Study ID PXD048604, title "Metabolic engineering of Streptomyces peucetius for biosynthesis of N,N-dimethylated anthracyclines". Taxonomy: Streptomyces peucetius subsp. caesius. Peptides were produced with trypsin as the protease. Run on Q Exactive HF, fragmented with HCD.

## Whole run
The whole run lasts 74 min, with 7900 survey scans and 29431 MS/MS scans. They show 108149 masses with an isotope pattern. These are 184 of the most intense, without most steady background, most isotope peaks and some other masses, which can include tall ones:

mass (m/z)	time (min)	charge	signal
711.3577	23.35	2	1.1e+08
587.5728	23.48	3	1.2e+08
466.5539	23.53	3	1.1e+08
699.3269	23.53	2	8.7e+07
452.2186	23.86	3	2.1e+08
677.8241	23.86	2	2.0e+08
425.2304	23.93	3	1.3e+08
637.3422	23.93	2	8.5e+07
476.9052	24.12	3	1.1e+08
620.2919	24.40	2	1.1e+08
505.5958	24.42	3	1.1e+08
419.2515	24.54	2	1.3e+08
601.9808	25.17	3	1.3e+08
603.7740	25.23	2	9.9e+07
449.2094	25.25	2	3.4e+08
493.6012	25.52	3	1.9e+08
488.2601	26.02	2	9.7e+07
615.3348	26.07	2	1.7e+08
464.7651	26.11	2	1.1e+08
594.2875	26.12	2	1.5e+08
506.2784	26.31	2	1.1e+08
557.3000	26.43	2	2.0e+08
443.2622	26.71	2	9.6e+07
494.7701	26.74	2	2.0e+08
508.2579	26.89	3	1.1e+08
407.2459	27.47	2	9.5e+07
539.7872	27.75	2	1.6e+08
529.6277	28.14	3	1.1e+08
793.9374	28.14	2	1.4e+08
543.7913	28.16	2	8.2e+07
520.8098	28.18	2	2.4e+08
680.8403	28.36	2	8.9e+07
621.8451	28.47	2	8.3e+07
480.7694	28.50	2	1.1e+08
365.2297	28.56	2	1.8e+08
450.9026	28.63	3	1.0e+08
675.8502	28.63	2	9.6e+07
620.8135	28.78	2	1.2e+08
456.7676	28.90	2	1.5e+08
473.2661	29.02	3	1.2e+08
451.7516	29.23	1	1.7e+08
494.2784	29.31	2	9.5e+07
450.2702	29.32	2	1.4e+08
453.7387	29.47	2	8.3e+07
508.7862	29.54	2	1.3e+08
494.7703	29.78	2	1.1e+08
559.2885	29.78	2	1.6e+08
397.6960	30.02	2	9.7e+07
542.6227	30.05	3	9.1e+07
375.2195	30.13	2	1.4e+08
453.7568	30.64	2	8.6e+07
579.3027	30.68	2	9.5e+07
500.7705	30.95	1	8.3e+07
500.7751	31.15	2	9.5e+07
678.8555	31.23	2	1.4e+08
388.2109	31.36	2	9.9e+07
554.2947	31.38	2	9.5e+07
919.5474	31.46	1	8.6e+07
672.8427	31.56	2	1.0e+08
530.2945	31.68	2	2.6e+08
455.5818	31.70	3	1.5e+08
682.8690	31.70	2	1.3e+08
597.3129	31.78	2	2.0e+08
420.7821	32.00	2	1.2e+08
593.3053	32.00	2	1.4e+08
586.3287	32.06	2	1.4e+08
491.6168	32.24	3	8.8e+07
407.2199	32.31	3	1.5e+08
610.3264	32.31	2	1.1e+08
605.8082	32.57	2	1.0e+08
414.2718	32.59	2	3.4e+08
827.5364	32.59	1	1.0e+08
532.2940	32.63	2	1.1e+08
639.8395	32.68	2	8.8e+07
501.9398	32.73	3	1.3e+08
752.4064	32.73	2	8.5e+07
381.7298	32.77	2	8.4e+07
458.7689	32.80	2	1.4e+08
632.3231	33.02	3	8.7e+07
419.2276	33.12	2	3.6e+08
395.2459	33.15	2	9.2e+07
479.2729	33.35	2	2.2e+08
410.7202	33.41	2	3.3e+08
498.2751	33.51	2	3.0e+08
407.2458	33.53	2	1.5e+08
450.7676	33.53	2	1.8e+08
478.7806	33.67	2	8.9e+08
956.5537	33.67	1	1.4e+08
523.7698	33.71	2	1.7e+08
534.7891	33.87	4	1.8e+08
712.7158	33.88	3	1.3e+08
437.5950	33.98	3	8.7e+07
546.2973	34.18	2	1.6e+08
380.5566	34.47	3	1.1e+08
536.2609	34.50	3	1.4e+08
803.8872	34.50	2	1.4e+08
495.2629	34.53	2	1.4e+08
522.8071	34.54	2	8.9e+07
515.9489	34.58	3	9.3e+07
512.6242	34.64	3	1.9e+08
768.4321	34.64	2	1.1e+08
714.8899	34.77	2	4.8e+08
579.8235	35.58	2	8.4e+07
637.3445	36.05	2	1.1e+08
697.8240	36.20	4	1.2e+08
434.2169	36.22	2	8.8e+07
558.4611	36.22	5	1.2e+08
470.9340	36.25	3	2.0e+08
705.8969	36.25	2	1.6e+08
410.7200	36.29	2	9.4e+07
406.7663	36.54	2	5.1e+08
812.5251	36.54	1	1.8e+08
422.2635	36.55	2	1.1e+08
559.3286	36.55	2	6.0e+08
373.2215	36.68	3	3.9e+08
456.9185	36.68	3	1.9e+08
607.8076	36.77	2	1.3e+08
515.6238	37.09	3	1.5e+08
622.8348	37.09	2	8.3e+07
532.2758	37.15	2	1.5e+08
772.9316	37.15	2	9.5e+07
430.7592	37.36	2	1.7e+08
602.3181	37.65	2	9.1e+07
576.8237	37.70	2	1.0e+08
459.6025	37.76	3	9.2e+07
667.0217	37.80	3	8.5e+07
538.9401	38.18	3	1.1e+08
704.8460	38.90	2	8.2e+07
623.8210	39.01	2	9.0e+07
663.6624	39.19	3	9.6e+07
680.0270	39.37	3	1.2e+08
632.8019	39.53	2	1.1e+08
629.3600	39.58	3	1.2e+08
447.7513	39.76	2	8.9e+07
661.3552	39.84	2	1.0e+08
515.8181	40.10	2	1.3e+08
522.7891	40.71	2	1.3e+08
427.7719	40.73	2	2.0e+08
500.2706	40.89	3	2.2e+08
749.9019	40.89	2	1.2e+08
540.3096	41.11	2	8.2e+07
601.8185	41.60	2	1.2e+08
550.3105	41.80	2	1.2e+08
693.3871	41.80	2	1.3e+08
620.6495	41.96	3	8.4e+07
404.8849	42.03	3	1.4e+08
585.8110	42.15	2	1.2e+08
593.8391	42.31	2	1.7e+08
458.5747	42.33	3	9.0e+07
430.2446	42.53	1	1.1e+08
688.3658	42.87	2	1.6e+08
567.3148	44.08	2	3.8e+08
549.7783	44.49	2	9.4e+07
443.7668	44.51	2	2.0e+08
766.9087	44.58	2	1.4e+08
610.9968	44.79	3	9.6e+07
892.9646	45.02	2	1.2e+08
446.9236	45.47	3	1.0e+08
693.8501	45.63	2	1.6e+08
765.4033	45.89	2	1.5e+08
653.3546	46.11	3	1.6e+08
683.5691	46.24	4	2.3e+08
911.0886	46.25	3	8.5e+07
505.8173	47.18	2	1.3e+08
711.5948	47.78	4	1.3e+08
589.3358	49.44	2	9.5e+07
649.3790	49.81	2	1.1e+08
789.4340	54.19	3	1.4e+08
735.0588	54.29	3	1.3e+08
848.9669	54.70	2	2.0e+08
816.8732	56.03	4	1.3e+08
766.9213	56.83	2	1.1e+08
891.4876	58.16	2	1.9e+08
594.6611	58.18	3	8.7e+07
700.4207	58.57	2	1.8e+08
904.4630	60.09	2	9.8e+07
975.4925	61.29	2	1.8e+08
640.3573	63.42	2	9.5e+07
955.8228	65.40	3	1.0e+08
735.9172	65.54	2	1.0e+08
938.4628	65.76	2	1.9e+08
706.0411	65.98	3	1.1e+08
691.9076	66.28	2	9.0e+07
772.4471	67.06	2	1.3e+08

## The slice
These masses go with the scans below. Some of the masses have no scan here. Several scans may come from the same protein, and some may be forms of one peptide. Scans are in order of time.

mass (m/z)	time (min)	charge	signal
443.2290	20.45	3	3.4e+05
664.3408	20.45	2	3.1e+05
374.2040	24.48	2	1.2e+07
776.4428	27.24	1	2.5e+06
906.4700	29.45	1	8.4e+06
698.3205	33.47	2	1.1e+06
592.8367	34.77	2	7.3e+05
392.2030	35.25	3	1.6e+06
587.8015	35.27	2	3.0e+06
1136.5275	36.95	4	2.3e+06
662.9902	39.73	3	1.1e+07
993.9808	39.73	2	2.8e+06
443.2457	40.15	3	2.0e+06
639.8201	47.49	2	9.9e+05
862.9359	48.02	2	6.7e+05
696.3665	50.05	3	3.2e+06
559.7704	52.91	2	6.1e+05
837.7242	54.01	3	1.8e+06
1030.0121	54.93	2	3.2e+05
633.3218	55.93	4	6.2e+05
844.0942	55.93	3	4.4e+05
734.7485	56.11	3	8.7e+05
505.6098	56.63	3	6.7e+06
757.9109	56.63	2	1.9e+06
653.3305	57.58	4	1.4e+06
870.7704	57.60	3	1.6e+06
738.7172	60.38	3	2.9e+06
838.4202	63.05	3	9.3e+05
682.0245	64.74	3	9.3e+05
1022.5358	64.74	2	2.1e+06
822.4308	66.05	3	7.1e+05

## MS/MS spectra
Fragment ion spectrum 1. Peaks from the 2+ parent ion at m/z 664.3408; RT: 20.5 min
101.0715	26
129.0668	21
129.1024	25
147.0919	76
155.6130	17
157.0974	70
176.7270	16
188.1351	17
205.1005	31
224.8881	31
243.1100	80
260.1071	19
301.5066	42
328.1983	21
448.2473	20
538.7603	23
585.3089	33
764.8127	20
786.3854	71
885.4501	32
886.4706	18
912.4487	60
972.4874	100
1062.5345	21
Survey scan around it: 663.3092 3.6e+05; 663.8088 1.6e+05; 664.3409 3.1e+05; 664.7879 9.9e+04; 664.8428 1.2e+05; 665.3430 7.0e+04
Peak labels: y_4 = 448.2473, y_5 +H = 585.3089, y_7 +NS = 786.3854, y_8 +V = 885.4501, y_9 +S = 972.4874, b_2 +AG = 129.0668, b_3 +N = 243.1100, a_2 = 101.0715
Best hit: AGNLSVNSHSSVR [0.99]

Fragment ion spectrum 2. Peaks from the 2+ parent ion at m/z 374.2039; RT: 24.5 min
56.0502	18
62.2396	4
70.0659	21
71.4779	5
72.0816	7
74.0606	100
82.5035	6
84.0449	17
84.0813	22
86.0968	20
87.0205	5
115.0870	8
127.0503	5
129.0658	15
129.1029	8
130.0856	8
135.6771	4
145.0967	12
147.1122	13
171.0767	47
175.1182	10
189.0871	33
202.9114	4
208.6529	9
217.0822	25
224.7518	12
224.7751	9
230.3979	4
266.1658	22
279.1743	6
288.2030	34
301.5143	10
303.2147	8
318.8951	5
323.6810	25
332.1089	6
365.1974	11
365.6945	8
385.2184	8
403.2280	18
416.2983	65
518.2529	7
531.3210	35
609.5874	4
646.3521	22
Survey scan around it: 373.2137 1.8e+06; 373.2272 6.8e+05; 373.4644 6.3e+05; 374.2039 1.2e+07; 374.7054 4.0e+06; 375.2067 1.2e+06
Peak labels: -
Best hit: unknown

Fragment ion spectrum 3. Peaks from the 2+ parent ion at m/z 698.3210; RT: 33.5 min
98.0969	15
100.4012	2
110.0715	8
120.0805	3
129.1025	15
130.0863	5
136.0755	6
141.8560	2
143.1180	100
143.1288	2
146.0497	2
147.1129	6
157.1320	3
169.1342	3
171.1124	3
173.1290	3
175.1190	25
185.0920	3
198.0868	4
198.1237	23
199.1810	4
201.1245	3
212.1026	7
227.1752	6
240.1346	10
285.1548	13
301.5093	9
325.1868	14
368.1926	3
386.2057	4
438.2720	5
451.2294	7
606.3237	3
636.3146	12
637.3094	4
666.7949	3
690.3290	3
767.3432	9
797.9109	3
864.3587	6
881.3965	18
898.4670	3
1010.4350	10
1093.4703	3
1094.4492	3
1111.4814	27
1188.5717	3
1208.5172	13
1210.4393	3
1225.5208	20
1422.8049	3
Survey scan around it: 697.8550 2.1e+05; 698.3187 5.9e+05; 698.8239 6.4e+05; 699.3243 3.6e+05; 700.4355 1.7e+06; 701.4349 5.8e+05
Peak labels: y_1 +R = 175.1190, y_3 +FE = 451.2294, y_5 +GQ = 636.3146, y_6 +M = 767.3432, y_7 +N = 881.3965, y_8 +E = 1010.4350, y_9 +T = 1111.4814, y_10 +N = 1225.5208, b_1 +(+57.02)-I = 171.1124, b_2 +N = 285.1548, b_3 +T = 386.2057, y_7-NH3 = 864.3587, y_9-H2O = 1093.4703, y_9-NH3 = 1094.4492, b_3-H2O = 368.1926, a_1 = 143.1180, immonium F = 120.0805
Best hit: (+57.02)-INTENMGQFER [0.75]; none of these [0.25]

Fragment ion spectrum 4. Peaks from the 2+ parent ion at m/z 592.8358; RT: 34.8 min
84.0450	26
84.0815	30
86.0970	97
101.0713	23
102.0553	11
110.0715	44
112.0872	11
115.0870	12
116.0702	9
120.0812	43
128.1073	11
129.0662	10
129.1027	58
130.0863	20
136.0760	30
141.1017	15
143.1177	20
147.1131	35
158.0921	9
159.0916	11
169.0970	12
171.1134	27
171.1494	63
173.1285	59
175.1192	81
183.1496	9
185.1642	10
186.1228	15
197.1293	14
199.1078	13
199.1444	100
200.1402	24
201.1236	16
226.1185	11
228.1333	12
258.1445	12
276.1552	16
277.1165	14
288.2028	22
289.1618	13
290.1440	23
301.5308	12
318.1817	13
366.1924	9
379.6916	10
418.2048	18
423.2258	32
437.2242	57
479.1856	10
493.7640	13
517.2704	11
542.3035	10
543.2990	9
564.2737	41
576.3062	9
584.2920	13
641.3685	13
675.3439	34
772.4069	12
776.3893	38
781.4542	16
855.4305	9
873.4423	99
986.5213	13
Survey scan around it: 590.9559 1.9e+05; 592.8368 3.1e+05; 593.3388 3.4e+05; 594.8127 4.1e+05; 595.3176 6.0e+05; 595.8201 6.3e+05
Peak labels: y_1 +R = 175.1192, y_3 +GG = 289.1618, y_4 +E = 418.2048, y_5 +V = 517.2704, y_7 +GT = 675.3439, y_8 +T = 776.3893, y_9 +P = 873.4423, y_9²⁺ = 437.2242, y_10 +L = 986.5213, y_10²⁺ = 493.7640, y_11²⁺ +V = 543.2990, b_2 +VV = 199.1444, y_1-NH3 = 158.0921, y_8-H2O²⁺ = 379.6916, y_9-H2O = 855.4305, a_2 = 171.1494, int PT-CO = 171.1134, int TV-CO = 173.1285, int PT = 199.1078, int TV = 201.1236, int GTV = 258.1445, immonium E-H2O = 84.0450, immonium L/I = 86.0970, immonium E = 102.0553, immonium R-NH3 = 112.0872
Best hit: VVLPTGTVEGGR [0.99]

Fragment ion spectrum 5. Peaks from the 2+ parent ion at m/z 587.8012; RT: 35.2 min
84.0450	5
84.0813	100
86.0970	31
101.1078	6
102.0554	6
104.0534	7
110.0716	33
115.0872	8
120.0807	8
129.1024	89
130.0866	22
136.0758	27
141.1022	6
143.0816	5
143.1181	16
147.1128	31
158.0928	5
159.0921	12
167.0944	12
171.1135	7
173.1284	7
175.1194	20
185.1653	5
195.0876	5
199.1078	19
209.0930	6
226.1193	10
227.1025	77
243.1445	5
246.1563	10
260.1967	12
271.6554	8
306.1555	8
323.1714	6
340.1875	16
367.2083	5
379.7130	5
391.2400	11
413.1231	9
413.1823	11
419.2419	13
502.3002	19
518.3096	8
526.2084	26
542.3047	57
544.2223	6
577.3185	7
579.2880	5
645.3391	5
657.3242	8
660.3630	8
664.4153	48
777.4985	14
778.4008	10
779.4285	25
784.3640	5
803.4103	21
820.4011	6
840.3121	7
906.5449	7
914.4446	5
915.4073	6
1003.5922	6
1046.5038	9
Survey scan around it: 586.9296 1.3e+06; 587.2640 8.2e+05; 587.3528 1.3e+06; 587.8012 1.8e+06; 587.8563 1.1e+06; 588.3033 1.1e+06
Peak labels: y_1 +K = 147.1128, y_2 +L = 260.1967, y_3 +M = 391.2400, y_4 +W = 577.3185, y_6 +PE = 803.4103, y_8 +NE = 1046.5038, b_2 +KN = 243.1445, b_6 = 784.3640, b_7 +M = 915.4073, y_1-H2O = 129.1024, y_1-NH3 = 130.0866, y_7-H2O = 914.4446, b_2-NH3 = 226.1193, a_1 = 101.1078, precursor-NH3²⁺ = 579.2880, int PEW = 413.1823, int PEWM = 544.2223, immonium E-H2O = 84.0450, immonium K-NH3 = 84.0813, immonium L/I = 86.0970, immonium E = 102.0554, immonium M = 104.0534, immonium W = 159.0921
Best hit: KNEPEWMLK [0.99]

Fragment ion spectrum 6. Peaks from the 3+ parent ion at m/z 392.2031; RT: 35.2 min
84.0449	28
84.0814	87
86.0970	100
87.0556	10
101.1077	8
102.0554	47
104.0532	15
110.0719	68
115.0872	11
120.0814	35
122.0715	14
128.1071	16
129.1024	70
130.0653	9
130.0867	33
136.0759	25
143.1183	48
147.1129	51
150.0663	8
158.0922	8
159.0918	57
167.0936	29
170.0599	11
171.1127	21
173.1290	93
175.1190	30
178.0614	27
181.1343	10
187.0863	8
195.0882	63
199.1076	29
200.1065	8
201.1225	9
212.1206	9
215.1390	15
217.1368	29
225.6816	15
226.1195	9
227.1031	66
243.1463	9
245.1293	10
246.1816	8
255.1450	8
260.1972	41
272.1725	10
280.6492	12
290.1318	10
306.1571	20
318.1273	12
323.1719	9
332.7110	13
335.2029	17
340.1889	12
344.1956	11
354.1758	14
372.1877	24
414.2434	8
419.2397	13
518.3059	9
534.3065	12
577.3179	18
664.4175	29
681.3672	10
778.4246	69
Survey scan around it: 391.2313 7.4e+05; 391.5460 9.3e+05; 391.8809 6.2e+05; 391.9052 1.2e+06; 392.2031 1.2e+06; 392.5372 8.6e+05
Same neutral mass as scan 5, in a different charge state and at about the same time. The peaks in common include scan 5's b_2, y_1, y_2 and y_4.
Peak labels: y_1 +K = 147.1129, y_2 +L = 260.1972, y_4 +WM = 577.3179, b_2 +KN = 243.1463, b_3 +E = 372.1877, y_1-H2O = 129.1024, y_1-NH3 = 130.0867, y_4-NH3²⁺ = 280.6492, b_2-NH3 = 226.1195, b_3-H2O = 354.1758, a_1 = 101.1077, a_3 = 344.1956, immonium E-H2O = 84.0449, immonium K-NH3 = 84.0814, immonium L/I = 86.0970, immonium N = 87.0556, immonium E = 102.0554, immonium M = 104.0532, immonium W = 159.0918
Best hit: KNEPEWMLK [0.99]

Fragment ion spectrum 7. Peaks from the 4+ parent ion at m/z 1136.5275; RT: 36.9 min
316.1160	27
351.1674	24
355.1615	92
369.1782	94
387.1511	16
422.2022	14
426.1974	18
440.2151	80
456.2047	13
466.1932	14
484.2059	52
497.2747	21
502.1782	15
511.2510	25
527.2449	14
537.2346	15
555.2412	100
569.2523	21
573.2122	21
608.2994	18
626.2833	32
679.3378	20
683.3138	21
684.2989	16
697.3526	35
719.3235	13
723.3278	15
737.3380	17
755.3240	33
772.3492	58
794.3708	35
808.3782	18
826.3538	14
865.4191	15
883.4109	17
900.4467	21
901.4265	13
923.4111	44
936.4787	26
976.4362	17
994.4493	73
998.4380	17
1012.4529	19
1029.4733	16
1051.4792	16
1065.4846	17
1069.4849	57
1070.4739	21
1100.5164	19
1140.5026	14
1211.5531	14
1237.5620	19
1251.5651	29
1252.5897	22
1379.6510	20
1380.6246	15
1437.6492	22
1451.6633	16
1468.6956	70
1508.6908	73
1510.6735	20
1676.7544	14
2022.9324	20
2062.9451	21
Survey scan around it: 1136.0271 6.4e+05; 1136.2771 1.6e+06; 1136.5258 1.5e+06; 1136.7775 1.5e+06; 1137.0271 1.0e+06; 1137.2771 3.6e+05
Peak labels: -
Best hit: none found

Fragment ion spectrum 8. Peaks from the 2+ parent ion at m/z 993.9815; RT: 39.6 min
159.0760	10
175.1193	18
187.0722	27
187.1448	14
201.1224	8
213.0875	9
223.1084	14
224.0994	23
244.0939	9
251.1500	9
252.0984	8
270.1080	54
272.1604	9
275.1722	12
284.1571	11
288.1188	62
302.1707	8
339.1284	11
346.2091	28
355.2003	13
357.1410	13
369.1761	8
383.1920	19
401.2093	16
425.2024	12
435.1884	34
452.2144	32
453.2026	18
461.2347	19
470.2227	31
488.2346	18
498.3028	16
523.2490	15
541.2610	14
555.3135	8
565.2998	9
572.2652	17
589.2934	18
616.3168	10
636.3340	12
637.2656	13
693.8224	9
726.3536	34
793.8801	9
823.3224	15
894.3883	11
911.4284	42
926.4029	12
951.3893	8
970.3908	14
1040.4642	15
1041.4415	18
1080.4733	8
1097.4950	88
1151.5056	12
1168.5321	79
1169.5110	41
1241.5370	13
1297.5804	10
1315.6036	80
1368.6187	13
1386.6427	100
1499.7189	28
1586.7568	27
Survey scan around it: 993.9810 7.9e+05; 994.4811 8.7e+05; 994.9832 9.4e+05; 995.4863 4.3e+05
Peak labels: y_3 +GAK = 275.1722, y_4 +A = 346.2091, y_5 +D = 461.2347, y_6 +Q = 589.2934, y_7 +H = 726.3536, y_9 +GQ = 911.4284, y_10 +E = 1040.4642, y_11 +G = 1097.4950, y_12 +A = 1168.5321, y_13 +F = 1315.6036, y_14 +A = 1386.6427, y_14²⁺ = 693.8224, y_15 +I = 1499.7189, y_16 +S = 1586.7568, y_16²⁺ = 793.8801, b_2 +GE = 187.0722, b_3 +T = 288.1188, b_5 +LS = 488.2346, y_2-NH3 = 201.1224, y_6-NH3 = 572.2652, y_11-NH3 = 1080.4733, y_12-NH3 = 1151.5056, y_13-H2O = 1297.5804, y_14-H2O = 1368.6187, b_3-H2O = 270.1080, b_4-H2O = 383.1920, b_5-H2O = 470.2227, a_2 = 159.0760, int QD = 244.0939, int SIA = 272.1604, int TLS = 302.1707
Best hit: GETLSIAFAGEGQHQDAGAK [0.99]

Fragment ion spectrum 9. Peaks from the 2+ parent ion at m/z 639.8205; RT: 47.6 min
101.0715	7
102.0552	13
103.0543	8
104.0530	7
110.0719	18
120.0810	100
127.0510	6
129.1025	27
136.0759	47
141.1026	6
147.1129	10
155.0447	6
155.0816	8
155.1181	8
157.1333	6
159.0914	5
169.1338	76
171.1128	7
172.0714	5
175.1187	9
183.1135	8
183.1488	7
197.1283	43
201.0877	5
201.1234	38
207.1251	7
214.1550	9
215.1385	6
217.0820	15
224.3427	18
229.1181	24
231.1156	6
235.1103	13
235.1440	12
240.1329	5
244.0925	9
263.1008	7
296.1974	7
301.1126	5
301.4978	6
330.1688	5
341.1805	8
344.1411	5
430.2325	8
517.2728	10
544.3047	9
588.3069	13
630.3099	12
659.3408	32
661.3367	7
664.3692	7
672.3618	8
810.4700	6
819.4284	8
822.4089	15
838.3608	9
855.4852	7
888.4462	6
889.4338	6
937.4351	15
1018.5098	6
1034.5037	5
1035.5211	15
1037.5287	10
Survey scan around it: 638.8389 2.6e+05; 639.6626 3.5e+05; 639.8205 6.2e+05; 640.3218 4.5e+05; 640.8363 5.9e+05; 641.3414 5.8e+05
Peak labels: y_1 +R = 175.1187, y_5 = 517.2728, y_6 +A = 588.3069, y_7 +A = 659.3408, y_8 +Y = 822.4089, y_9 +D = 937.4351, b_2 +DL = 229.1181, a_2 = 201.1234, immonium E = 102.0552, immonium Y = 136.0759
Best hit: DLLDYAAGGVER [0.99]

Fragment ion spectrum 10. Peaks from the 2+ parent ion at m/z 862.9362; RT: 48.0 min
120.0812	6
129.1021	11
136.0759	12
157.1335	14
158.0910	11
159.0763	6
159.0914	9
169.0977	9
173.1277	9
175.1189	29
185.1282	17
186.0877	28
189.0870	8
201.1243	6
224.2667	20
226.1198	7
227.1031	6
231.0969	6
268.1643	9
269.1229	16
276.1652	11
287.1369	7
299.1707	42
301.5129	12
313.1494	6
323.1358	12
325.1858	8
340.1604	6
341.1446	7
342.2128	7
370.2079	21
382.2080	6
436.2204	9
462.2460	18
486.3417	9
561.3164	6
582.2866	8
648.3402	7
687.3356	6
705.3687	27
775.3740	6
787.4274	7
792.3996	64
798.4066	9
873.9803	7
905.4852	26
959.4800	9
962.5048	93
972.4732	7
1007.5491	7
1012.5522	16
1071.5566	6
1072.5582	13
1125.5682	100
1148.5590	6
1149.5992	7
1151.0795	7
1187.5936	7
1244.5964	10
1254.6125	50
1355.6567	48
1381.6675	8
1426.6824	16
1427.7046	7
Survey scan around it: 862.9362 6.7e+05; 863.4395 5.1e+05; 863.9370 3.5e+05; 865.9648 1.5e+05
Peak labels: y_1 +R = 175.1189, y_2 +T = 276.1652, y_3 +W = 462.2460, y_4 +V = 561.3164, y_5 +S = 648.3402, y_6 +G = 705.3687, y_7 +S = 792.3996, y_8 +L = 905.4852, y_9 +G = 962.5048, y_10 +Y = 1125.5682, y_11 +E = 1254.6125, y_12 +T = 1355.6567, b_2 +LA = 185.1282, b_3 +N = 299.1707, b_4 +A = 370.2079, y_1-NH3 = 158.0910, y_7-NH3 = 775.3740, b_6-H2O = 582.2866, a_2 = 157.1335, a_4 = 342.2128, int LS-CO = 173.1277, int AN = 186.0877, int LS = 201.1243, int TE = 231.0969, int NAT-H2O = 269.1229, int NAT = 287.1369, immonium Y = 136.0759, immonium W = 159.0914
Best hit: LANATEYGLSGSVWTR [0.99]

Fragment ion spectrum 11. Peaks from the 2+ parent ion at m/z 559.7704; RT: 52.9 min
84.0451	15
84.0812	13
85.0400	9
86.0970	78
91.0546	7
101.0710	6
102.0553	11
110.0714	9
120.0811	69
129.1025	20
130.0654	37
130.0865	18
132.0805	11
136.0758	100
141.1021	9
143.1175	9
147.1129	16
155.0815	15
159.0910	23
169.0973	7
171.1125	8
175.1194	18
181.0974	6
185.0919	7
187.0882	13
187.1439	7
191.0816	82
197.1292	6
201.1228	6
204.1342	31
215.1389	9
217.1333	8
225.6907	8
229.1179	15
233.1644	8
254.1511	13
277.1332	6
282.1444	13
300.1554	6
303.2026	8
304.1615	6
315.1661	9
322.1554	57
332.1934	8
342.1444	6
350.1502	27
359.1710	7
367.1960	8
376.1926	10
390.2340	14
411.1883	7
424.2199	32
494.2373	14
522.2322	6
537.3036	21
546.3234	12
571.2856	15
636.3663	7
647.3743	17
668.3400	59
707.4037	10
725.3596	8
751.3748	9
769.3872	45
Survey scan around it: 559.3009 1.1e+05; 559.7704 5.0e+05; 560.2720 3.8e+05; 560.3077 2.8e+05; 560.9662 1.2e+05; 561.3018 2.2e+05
Peak labels: y_1 +K = 147.1129, y_3 +GY = 367.1960, y_4 +G = 424.2199, y_5 +F = 571.2856, y_6 +P = 668.3400, y_7 +T = 769.3872, b_2 +YW = 350.1502, y_1-H2O = 129.1025, y_1-NH3 = 130.0865, y_7-H2O = 751.3748, y_7-H2O²⁺ = 376.1926, a_2 = 322.1554, int PFGG = 359.1710, int PFGGY = 522.2322, immonium K-NH3 = 84.0812, immonium F = 120.0811, immonium Y = 136.0758, immonium W = 159.0910
Best hit: YWTPFGGYK [0.99]

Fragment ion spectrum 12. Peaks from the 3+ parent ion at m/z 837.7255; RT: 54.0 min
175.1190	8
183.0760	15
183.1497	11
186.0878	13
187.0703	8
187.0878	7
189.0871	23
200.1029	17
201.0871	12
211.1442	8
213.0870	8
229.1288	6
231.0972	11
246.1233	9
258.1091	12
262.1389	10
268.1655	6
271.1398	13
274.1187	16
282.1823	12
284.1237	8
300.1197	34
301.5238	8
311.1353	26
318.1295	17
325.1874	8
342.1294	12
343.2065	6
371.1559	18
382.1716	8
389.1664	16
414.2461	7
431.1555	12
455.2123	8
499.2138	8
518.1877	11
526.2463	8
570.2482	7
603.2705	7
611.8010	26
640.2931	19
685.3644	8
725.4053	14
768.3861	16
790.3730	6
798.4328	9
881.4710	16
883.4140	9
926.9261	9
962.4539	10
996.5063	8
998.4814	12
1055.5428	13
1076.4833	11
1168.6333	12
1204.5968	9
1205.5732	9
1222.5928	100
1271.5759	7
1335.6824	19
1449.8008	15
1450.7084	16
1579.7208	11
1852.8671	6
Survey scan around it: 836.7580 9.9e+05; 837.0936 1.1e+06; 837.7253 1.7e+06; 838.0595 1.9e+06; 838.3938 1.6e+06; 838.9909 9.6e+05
Peak labels: y_2 +DK = 262.1389, y_4 +TY = 526.2463, y_5 +N = 640.2931, y_6 +K = 768.3861, y_7 +I = 881.4710, y_8 +D = 996.5063, y_10 +PE = 1222.5928, y_10²⁺ = 611.8010, y_11 +L = 1335.6824, y_12 +D = 1450.7084, y_13²⁺ +E = 790.3730, y_14²⁺ +W = 883.4140, y_15 +S = 1852.8671, y_15²⁺ = 926.9261, y_16²⁺ +A = 962.4539, b_2 +ST = 189.0871, b_3 +E = 318.1295, b_4 +A = 389.1664, y_10-H2O = 1204.5968, y_10-NH3 = 1205.5732, b_3-H2O = 300.1197, b_4-H2O = 371.1559, b_5-H2O = 499.2138, b_6-H2O = 570.2482, int EA-H2O = 183.0760, int LP-CO = 183.1497, int AQ = 200.1029, int EA = 201.0871, int LP = 211.1442, int TE-H2O = 213.0870, int TE = 231.0972, int SW-CO = 246.1233, int AQA = 271.1398, int SW = 274.1187, int PED = 342.1294, int WED = 431.1555, int EDLP = 455.2123, int SWED = 518.1877
Best hit: STEAQAASWEDLPEDIKNTYDK [0.99]

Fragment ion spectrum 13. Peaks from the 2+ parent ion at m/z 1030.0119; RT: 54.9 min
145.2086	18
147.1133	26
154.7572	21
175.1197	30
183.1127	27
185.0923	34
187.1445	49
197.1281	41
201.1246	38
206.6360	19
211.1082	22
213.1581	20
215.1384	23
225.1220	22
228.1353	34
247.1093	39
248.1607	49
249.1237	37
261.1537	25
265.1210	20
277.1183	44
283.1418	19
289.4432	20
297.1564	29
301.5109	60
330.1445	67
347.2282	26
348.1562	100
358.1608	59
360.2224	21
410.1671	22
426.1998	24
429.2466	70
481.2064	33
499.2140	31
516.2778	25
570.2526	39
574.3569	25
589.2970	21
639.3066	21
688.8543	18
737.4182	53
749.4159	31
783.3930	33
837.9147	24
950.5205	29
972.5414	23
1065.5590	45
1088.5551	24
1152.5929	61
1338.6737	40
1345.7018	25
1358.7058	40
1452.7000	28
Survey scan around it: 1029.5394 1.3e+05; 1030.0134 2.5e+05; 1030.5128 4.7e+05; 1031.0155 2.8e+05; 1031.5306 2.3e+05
Peak labels: y_1 +K = 147.1133, y_2 +T = 248.1607, y_3 +V = 347.2282, y_5 +NL = 574.3569, y_6 +Y = 737.4182, y_8 +NV = 950.5205, y_9 +N(+0.98) = 1065.5590, y_10 +S = 1152.5929, y_11 +W = 1338.6737, y_12 +N = 1452.7000, b_2 +YT = 265.1210, b_2-H2O = 247.1093, b_3-H2O = 348.1562, b_5-H2O = 589.2970
Best hit: YTTIQNWSN(+0.98)NVYNLVTK [0.85]; YTTIQNWSNN(+0.98)VYNLVTK [0.10]
The site of the modification is ambiguous.

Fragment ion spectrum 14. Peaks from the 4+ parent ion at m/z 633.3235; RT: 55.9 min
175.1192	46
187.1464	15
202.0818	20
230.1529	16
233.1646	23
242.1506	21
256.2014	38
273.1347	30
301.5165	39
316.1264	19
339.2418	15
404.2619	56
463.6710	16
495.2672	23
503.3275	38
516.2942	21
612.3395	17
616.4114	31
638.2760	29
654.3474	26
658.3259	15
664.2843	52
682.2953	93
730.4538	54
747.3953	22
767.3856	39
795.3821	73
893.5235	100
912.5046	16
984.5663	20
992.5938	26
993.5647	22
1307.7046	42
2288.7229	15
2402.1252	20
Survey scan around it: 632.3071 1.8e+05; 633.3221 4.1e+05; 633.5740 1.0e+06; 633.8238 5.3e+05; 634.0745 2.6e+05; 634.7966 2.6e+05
Peak labels: y_1 +R = 175.1192, y_3 +TK = 404.2619, y_4 +V = 503.3275, y_5 +L = 616.4114, y_6 +N = 730.4538, y_7 +Y = 893.5235, y_8 +V = 992.5938, y_11 +SNN = 1307.7046, y_11²⁺ = 654.3474, y_12²⁺ +W = 747.3953, b_5 = 682.2953, b_6 +I = 795.3821, b_5-H2O = 664.2843, a_6 = 767.3856, int SN = 202.0818, int IQ = 242.1506, int SNN = 316.1264
Best hit: C(+57.02)RYTTIQNWSNNVYNLVTKR [0.99]

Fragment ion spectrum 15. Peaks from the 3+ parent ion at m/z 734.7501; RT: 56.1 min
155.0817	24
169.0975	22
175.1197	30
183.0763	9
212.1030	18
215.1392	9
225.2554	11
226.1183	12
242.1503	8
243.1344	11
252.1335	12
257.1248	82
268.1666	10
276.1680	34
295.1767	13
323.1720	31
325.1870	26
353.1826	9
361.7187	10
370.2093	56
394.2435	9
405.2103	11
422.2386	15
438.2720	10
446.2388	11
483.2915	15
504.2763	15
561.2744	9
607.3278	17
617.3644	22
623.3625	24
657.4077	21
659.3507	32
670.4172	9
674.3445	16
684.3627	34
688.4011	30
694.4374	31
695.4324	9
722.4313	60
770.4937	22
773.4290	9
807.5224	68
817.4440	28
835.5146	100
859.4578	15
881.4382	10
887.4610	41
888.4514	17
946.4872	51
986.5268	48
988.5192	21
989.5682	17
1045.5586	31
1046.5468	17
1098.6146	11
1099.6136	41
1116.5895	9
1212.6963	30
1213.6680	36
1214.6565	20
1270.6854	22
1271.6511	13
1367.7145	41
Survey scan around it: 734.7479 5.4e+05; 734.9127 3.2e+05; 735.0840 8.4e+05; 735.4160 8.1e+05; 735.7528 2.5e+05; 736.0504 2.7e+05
Peak labels: y_1 +R = 175.1197, y_2 +T = 276.1680, y_3 +E = 405.2103, y_4 +V = 504.2763, y_5 +L = 617.3644, y_6 +A = 688.4011, y_7 +E = 817.4440, y_8 +E = 946.4872, y_9 +V = 1045.5586, y_10 +A = 1116.5895, y_11²⁺ +P = 607.3278, y_13 +PG = 1367.7145, y_13²⁺ = 684.3627, b_6 = 623.3625, b_7 +V = 722.4313, b_7²⁺ = 361.7187, b_8 +L = 835.5146, a_7 = 694.4374, a_8 = 807.5224, int PAG = 226.1183, int PGP = 252.1335, int LPG = 268.1666, int PGPA = 323.1720, int PAGV = 325.1870, int PGPAV = 422.2386, int PAGVL = 438.2720
Best hit: QRIPAGVLPGPAVEEALVETR [0.99]

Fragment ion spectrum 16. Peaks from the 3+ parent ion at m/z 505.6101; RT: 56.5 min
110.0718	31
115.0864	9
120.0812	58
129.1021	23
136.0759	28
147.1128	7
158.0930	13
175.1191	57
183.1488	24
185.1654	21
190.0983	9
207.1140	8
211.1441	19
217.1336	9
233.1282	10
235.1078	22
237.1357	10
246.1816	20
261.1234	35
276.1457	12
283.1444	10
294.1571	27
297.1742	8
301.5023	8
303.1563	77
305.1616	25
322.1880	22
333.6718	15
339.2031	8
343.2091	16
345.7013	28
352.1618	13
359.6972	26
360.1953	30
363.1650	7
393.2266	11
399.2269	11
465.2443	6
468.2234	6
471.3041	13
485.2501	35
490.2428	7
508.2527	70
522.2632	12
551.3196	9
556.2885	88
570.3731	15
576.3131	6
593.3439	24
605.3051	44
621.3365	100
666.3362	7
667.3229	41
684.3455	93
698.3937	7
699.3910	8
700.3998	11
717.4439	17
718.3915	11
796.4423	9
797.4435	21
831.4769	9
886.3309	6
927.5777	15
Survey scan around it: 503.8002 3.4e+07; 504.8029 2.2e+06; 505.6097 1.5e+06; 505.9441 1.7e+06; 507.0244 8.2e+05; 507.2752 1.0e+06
Peak labels: y_1 +R = 175.1191, y_2 +F = 322.1880, y_3 +Y = 485.2501, y_4 +A = 556.2885, y_5 +Q = 684.3455, y_6 +L = 797.4435, b_3 +GVH = 294.1571, b_4 +V = 393.2266, b_5 +D = 508.2527, b_6 +I = 621.3365, b_7 +P = 718.3915, b_7²⁺ = 359.6972, b_8 +L = 831.4769, y_1-NH3 = 158.0930, y_2-NH3 = 305.1616, y_3-NH3 = 468.2234, y_5-NH3 = 667.3229, b_3-H2O = 276.1457, b_5-H2O = 490.2428, a_2 = 129.1021, a_6 = 593.3439, int IP-CO = 183.1488, int AY-CO = 207.1140, int IP = 211.1441, int AY = 235.1078, int VH = 237.1357, int PLQ = 339.2031, int HVD = 352.1618, int QAY = 363.1650, int HVDI = 465.2443, immonium H = 110.0718, immonium F = 120.0812, immonium Y = 136.0759
Best hit: GVHVDIPLQAYFR [0.99]

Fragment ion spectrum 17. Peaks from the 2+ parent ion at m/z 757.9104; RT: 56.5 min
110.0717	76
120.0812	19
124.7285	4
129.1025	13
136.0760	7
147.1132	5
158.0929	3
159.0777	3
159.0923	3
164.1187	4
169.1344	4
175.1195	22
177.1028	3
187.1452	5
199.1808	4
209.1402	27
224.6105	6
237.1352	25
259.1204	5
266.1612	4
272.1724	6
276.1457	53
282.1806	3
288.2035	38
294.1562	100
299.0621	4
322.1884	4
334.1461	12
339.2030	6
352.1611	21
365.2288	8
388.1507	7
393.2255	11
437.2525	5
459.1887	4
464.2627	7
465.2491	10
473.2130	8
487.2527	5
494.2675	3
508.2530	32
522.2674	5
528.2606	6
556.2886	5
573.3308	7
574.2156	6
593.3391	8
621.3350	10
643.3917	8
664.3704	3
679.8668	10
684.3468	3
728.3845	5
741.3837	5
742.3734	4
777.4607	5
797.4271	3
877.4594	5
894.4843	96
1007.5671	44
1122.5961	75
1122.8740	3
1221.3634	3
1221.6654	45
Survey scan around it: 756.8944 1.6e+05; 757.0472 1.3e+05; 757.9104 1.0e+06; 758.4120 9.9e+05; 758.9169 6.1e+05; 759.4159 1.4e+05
The same neutral mass as scan 16, at another charge and at about the same time. Shared peaks include that scan's b_4, b_5, b_6, y_1, y_2, y_4, y_5 and y_6.
Peak labels: y_1 +R = 175.1195, y_2 +F = 322.1884, y_4 +AY = 556.2886, y_5 +Q = 684.3468, y_6 +L = 797.4271, y_7 +P = 894.4843, y_8 +I = 1007.5671, y_9 +D = 1122.5961, y_10 +V = 1221.6654, y_11²⁺ +H = 679.8668, b_3 +GVH = 294.1562, b_4 +V = 393.2255, b_5 +D = 508.2530, b_6 +I = 621.3350, y_1-NH3 = 158.0929, y_7-NH3 = 877.4594, b_3-H2O = 276.1457, a_2 = 129.1025, a_3 = 266.1612, a_4 = 365.2288, a_6 = 593.3391, int VH-CO = 209.1402, int VH = 237.1352, int PLQ = 339.2030, int HVD = 352.1611, int HVDI = 465.2491, immonium H = 110.0717, immonium F = 120.0812, immonium Y = 136.0760
Best hit: GVHVDIPLQAYFR [0.99]

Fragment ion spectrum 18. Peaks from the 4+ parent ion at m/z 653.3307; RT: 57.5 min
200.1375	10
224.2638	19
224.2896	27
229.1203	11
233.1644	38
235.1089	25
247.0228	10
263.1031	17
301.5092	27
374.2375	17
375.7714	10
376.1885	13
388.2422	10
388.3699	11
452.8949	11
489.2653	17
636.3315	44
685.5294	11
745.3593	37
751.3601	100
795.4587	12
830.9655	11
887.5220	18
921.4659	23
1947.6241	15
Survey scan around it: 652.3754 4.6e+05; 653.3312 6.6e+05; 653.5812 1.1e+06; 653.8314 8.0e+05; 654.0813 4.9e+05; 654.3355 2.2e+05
Peak labels: y_3 +NIK = 374.2375, y_4 +D = 489.2653, y_5 +F = 636.3315, y_6 +D = 751.3601, y_8 +GI = 921.4659, b_3 +LFD = 376.1885, b_13²⁺ = 745.3593, a_2 = 233.1644, int FD-CO = 235.1089, int FD = 263.1031
Best hit: LFDKKPMPSWGSDLSGIDFDNIK [0.90]

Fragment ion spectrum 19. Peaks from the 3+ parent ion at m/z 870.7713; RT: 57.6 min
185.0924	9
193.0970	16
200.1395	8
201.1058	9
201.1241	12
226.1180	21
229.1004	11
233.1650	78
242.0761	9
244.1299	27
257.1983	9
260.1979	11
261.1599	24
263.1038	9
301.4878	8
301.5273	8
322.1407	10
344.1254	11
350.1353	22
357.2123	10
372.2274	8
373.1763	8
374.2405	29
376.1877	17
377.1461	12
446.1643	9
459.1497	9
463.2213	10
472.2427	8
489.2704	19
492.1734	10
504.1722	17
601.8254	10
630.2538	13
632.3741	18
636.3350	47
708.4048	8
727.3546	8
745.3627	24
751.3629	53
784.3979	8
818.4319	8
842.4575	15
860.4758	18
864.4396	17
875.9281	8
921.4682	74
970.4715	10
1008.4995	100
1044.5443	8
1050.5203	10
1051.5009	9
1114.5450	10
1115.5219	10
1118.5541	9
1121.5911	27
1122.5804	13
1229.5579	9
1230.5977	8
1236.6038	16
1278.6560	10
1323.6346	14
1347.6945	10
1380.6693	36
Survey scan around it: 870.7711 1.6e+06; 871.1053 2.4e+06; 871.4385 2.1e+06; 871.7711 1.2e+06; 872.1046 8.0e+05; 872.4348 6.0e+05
The same neutral mass as scan 18, in a different charge state and at about the same time. The peaks in common include that scan's b_3, b_13²⁺, y_3, y_4, y_5, y_6 and y_8.
Peak labels: y_2 +IK = 260.1979, y_3 +N = 374.2405, y_4 +D = 489.2704, y_5 +F = 636.3350, y_6 +D = 751.3629, y_7 +I = 864.4396, y_8 +G = 921.4682, y_9 +S = 1008.4995, y_10 +L = 1121.5911, y_11 +D = 1236.6038, y_12 +S = 1323.6346, y_13 +G = 1380.6693, y_16²⁺ +PSW = 875.9281, b_2 +LF = 261.1599, b_3 +D = 376.1877, b_5 +KK = 632.3741, b_7 +PM = 860.4758, b_9 +PS = 1044.5443, b_13²⁺ = 745.3627, y_3-NH3 = 357.2123, y_4-NH3 = 472.2427, b_4-NH3²⁺ = 244.1299, b_7-H2O = 842.4575, a_2 = 233.1650, int PS = 185.0924, int PM-CO = 201.1058, int LS = 201.1241, int PM = 229.1004, int KK = 257.1983, int FD = 263.1038, int DKK = 372.2274, int FDN = 377.1461, int WGSD = 446.1643, int DFDN = 492.1734, int PSWGSD = 630.2538
Best hit: LFDKKPMPSWGSDLSGIDFDNIK [0.99]

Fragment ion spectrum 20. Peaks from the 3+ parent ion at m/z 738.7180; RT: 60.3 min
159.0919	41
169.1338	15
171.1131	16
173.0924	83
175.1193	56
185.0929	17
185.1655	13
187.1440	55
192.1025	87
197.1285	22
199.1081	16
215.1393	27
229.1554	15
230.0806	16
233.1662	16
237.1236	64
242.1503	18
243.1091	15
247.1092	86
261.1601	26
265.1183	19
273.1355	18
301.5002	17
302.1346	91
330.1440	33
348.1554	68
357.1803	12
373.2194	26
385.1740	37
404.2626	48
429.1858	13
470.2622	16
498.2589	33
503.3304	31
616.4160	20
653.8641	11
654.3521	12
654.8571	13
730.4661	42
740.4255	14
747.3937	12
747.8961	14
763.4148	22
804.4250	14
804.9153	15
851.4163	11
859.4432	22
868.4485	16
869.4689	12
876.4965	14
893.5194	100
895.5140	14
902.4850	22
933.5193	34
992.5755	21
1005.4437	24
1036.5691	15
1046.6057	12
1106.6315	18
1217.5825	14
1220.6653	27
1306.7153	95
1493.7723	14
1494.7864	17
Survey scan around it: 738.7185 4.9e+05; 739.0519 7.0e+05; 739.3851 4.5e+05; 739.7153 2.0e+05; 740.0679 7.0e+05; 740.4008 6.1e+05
Against scan 14, this peptide measures about 316.13 Da lighter. Recurring here: scan 14's y_3, y_4, y_5, y_6, y_7, y_8, y_11²⁺ and y_12²⁺.
Peak labels: y_1 +R = 175.1193, y_3 +TK = 404.2626, y_4 +V = 503.3304, y_5 +L = 616.4160, y_6 +N = 730.4661, y_7 +Y = 893.5194, y_8 +V = 992.5755, y_9 +N = 1106.6315, y_10 +N = 1220.6653, y_11²⁺ +S = 654.3521, y_12 +W = 1493.7723, y_12²⁺ = 747.3937, y_13²⁺ +N = 804.4250, y_14²⁺ +Q = 868.4485, b_2 +YT = 265.1183, y_7-NH3 = 876.4965, y_14-H2O²⁺ = 859.4432, b_2-H2O = 247.1092, b_3-H2O = 348.1554, a_2 = 237.1236, int TI-CO = 187.1440, int TI-H2O = 197.1285, int TI = 215.1393, int IQ = 242.1503, int QN = 243.1091, int QNW = 429.1858, immonium W = 159.0919, y_11²⁺ isotope = 654.8571, y_12²⁺ isotope = 747.8961, y_12 isotope = 1494.7864
Best hit: YTTIQNWSNNVYNLVTKR [0.99]

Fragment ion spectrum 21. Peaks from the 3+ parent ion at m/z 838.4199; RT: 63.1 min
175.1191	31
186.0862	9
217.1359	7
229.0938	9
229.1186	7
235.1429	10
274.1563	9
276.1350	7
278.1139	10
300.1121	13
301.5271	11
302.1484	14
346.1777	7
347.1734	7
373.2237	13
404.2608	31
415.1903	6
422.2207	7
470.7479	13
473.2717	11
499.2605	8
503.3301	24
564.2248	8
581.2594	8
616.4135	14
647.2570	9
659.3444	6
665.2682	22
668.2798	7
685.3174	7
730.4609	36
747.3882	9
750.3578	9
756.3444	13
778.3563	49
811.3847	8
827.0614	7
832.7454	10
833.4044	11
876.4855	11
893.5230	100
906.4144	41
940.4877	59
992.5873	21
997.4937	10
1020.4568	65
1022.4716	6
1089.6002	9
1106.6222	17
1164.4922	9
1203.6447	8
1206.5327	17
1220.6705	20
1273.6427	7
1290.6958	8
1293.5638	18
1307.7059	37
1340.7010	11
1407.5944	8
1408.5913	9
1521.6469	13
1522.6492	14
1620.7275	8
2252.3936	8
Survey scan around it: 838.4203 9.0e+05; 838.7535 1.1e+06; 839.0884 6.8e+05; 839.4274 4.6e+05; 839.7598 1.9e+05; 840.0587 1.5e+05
Relative to scan 14, the neutral mass is about 17.03 Da lighter. Shared peaks include that scan's y_3, y_4, y_5, y_6, y_7, y_8, y_11 and y_12²⁺. Shifted by that mass: scan 14's b_5 to 665.2682, b_6 to 778.3563.
Peak labels: y_1 +R = 175.1191, y_3 +TK = 404.2608, y_4 +V = 503.3301, y_5 +L = 616.4135, y_6 +N = 730.4609, y_7 +Y = 893.5230, y_8 +V = 992.5873, y_9 +N = 1106.6222, y_10 +N = 1220.6705, y_11 +S = 1307.7059, y_12²⁺ +W = 747.3882, b_2 +C(+39.99)R = 300.1121, b_4 +YT = 564.2248, b_5 +T = 665.2682, b_6 +I = 778.3563, b_7 +Q = 906.4144, b_8 +N = 1020.4568, b_9 +W = 1206.5327, b_10 +S = 1293.5638, b_11 +N = 1407.5944, b_12 +N = 1521.6469, b_13 +V = 1620.7275, y_7-NH3 = 876.4855, y_9-NH3 = 1089.6002, y_10-NH3 = 1203.6447, y_11-NH3 = 1290.6958, b_5-H2O = 647.2570, a_6 = 750.3578, precursor-NH3³⁺ = 832.7454, int NN = 229.0938, int YN = 278.1139, int SNNV = 415.1903, b_11 isotope = 1408.5913, b_12 isotope = 1522.6492
Best hit: C(+39.99)RYTTIQNWSNNVYNLVTKR [0.75]; none of these [0.25]

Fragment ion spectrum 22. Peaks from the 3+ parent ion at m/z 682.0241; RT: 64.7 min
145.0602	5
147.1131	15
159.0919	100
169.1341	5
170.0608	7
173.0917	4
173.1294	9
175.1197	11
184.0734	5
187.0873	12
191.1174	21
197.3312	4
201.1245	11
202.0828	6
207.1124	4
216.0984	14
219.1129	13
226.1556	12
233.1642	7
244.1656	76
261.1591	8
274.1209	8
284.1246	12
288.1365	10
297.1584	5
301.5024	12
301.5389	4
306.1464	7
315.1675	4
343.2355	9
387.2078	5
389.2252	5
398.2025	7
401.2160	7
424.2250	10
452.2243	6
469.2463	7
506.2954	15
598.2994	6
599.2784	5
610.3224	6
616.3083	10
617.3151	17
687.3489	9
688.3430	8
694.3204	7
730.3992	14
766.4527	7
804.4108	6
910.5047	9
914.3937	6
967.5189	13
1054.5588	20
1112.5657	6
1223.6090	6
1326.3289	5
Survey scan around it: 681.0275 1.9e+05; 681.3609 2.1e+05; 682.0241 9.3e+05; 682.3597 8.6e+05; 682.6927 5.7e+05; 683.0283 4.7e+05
Peak labels: y_1 +K = 147.1131, y_2 +P = 244.1656, y_3 +V = 343.2355, y_4 +Y = 506.2954, y_6 +FI = 766.4527, y_8 +GS = 910.5047, y_9 +G = 967.5189, y_10 +S = 1054.5588, b_2 +FA = 219.1129, b_3 +S = 306.1464, y_2-H2O = 226.1556, y_11-NH3 = 1223.6090, b_3-H2O = 288.1365, b_4-H2O = 401.2160, b_6-H2O = 616.3083, b_7-H2O = 687.3489, a_2 = 191.1174, int SG = 145.0602, int TA = 173.0917, int SL-CO = 173.1294, int SGG-H2O = 184.0734, int SL = 201.1245, int SGG = 202.0828, int NT = 216.0984, int FI-CO = 233.1642, int FI = 261.1591, int WS = 274.1209, int SLN-H2O = 297.1584, int SLN = 315.1675, int FIY = 424.2250, immonium W = 159.0919
Best hit: FASLNTAVWSGGSFIYVPK [0.99]

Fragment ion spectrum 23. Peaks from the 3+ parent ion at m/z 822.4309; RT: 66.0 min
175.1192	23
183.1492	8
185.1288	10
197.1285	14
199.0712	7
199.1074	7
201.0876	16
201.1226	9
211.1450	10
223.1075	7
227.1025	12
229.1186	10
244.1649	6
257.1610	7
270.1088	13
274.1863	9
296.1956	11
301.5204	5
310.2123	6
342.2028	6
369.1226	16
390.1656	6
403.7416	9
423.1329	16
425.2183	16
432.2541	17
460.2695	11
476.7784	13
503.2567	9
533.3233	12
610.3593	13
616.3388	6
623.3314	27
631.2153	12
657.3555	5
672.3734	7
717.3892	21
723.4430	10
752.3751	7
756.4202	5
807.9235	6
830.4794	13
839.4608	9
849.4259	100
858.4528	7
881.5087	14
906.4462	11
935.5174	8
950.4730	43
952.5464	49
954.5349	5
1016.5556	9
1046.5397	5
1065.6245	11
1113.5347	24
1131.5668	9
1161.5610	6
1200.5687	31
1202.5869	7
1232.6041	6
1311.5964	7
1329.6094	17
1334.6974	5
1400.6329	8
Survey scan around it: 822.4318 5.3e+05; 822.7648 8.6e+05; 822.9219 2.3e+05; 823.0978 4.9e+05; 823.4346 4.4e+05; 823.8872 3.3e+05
Peak labels: y_1 +R = 175.1192, y_2 +V = 274.1863, y_3 +W = 460.2695, y_4 +Y = 623.3314, y_5 +E = 752.3751, y_6 +P = 849.4259, y_6²⁺ = 425.2183, y_7 +T = 950.4730, y_8 +Y = 1113.5347, y_9 +S = 1200.5687, y_10 +E = 1329.6094, y_11 +A = 1400.6329, b_2 +IP = 211.1450, b_3 +V = 310.2123, b_6 +VSN = 610.3593, b_7 +L = 723.4430, b_9 +TG = 881.5087, b_10 +A = 952.5464, b_11 +L = 1065.6245, y_2-NH3 = 257.1610, y_10-H2O = 1311.5964, b_10-NH3 = 935.5174, a_2 = 183.1492, int AL = 185.1288, int PV = 197.1285, int TP = 199.1074, int AE = 201.0876, int PE = 227.1025, int PVV = 296.1956, int PEY = 390.1656
Best hit: IPVVSNLTGALAESYTPEYWVR [0.99]

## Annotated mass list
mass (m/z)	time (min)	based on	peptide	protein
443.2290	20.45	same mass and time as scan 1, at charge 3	AGNLSVNSHSSVR	Aldehyde dehydrogenase family protein (A0ABY6I5C3)
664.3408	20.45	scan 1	AGNLSVNSHSSVR	Aldehyde dehydrogenase family protein (A0ABY6I5C3)
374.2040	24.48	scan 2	no label	-
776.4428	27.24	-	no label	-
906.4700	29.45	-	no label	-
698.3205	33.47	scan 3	(+57.02)-INTENMGQFER (uncertain)	sufB, if the peptide is right
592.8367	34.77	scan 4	VVLPTGTVEGGR	-
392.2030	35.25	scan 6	KNEPEWMLK	sufB
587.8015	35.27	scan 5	KNEPEWMLK	sufB
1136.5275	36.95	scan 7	no label	-
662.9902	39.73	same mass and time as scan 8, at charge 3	GETLSIAFAGEGQHQDAGAK	sufB
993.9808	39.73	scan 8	GETLSIAFAGEGQHQDAGAK	sufB
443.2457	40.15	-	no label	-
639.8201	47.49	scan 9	DLLDYAAGGVER	Aldehyde dehydrogenase family protein (A0ABY6I5C3)
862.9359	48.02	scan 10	LANATEYGLSGSVWTR	Aldehyde dehydrogenase family protein (A0ABY6I5C3)
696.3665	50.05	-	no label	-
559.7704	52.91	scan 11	YWTPFGGYK	Aldehyde dehydrogenase family protein (A0ABY6I5C3)
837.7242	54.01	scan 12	STEAQAASWEDLPEDIKNTYDK	sufB
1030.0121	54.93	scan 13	YTTIQNWSN(+0.98)NVYNLVTK (site uncertain)	sufB
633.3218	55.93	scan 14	C(+57.02)RYTTIQNWSNNVYNLVTKR	sufB
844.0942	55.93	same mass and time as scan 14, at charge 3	C(+57.02)RYTTIQNWSNNVYNLVTKR	sufB
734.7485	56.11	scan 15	QRIPAGVLPGPAVEEALVETR	-
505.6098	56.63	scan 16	GVHVDIPLQAYFR	sufB
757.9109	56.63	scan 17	GVHVDIPLQAYFR	sufB
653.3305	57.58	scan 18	LFDKKPMPSWGSDLSGIDFDNIK	sufB
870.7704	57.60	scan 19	LFDKKPMPSWGSDLSGIDFDNIK	sufB
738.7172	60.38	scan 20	YTTIQNWSNNVYNLVTKR	sufB
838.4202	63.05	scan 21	C(+39.99)RYTTIQNWSNNVYNLVTKR (uncertain)	sufB, if the peptide is right
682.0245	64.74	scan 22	FASLNTAVWSGGSFIYVPK	sufB
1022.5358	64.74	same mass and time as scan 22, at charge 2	FASLNTAVWSGGSFIYVPK	sufB
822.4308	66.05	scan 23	IPVVSNLTGALAESYTPEYWVR	-

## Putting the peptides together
- Scans 1, 9, 10 and 11: 4 peptides of Aldehyde dehydrogenase family protein (OGH68_06725, A0ABY6I5C3). These scans cover residues 92-103, 377-392 and 406-427 of its 455 residues.
- Scans 5, 6, 8, 12, 13, 14, 16, 17, 18, 19, 20 and 22: 9 peptides of Fe-S cluster assembly protein SufB (sufB, A0ABY6I3C7). These scans cover residues 48-56, 64-86, 91-112, 180-211, 264-283 and 319-338 of its 473 residues. Scans 3 and 21 may belong here too.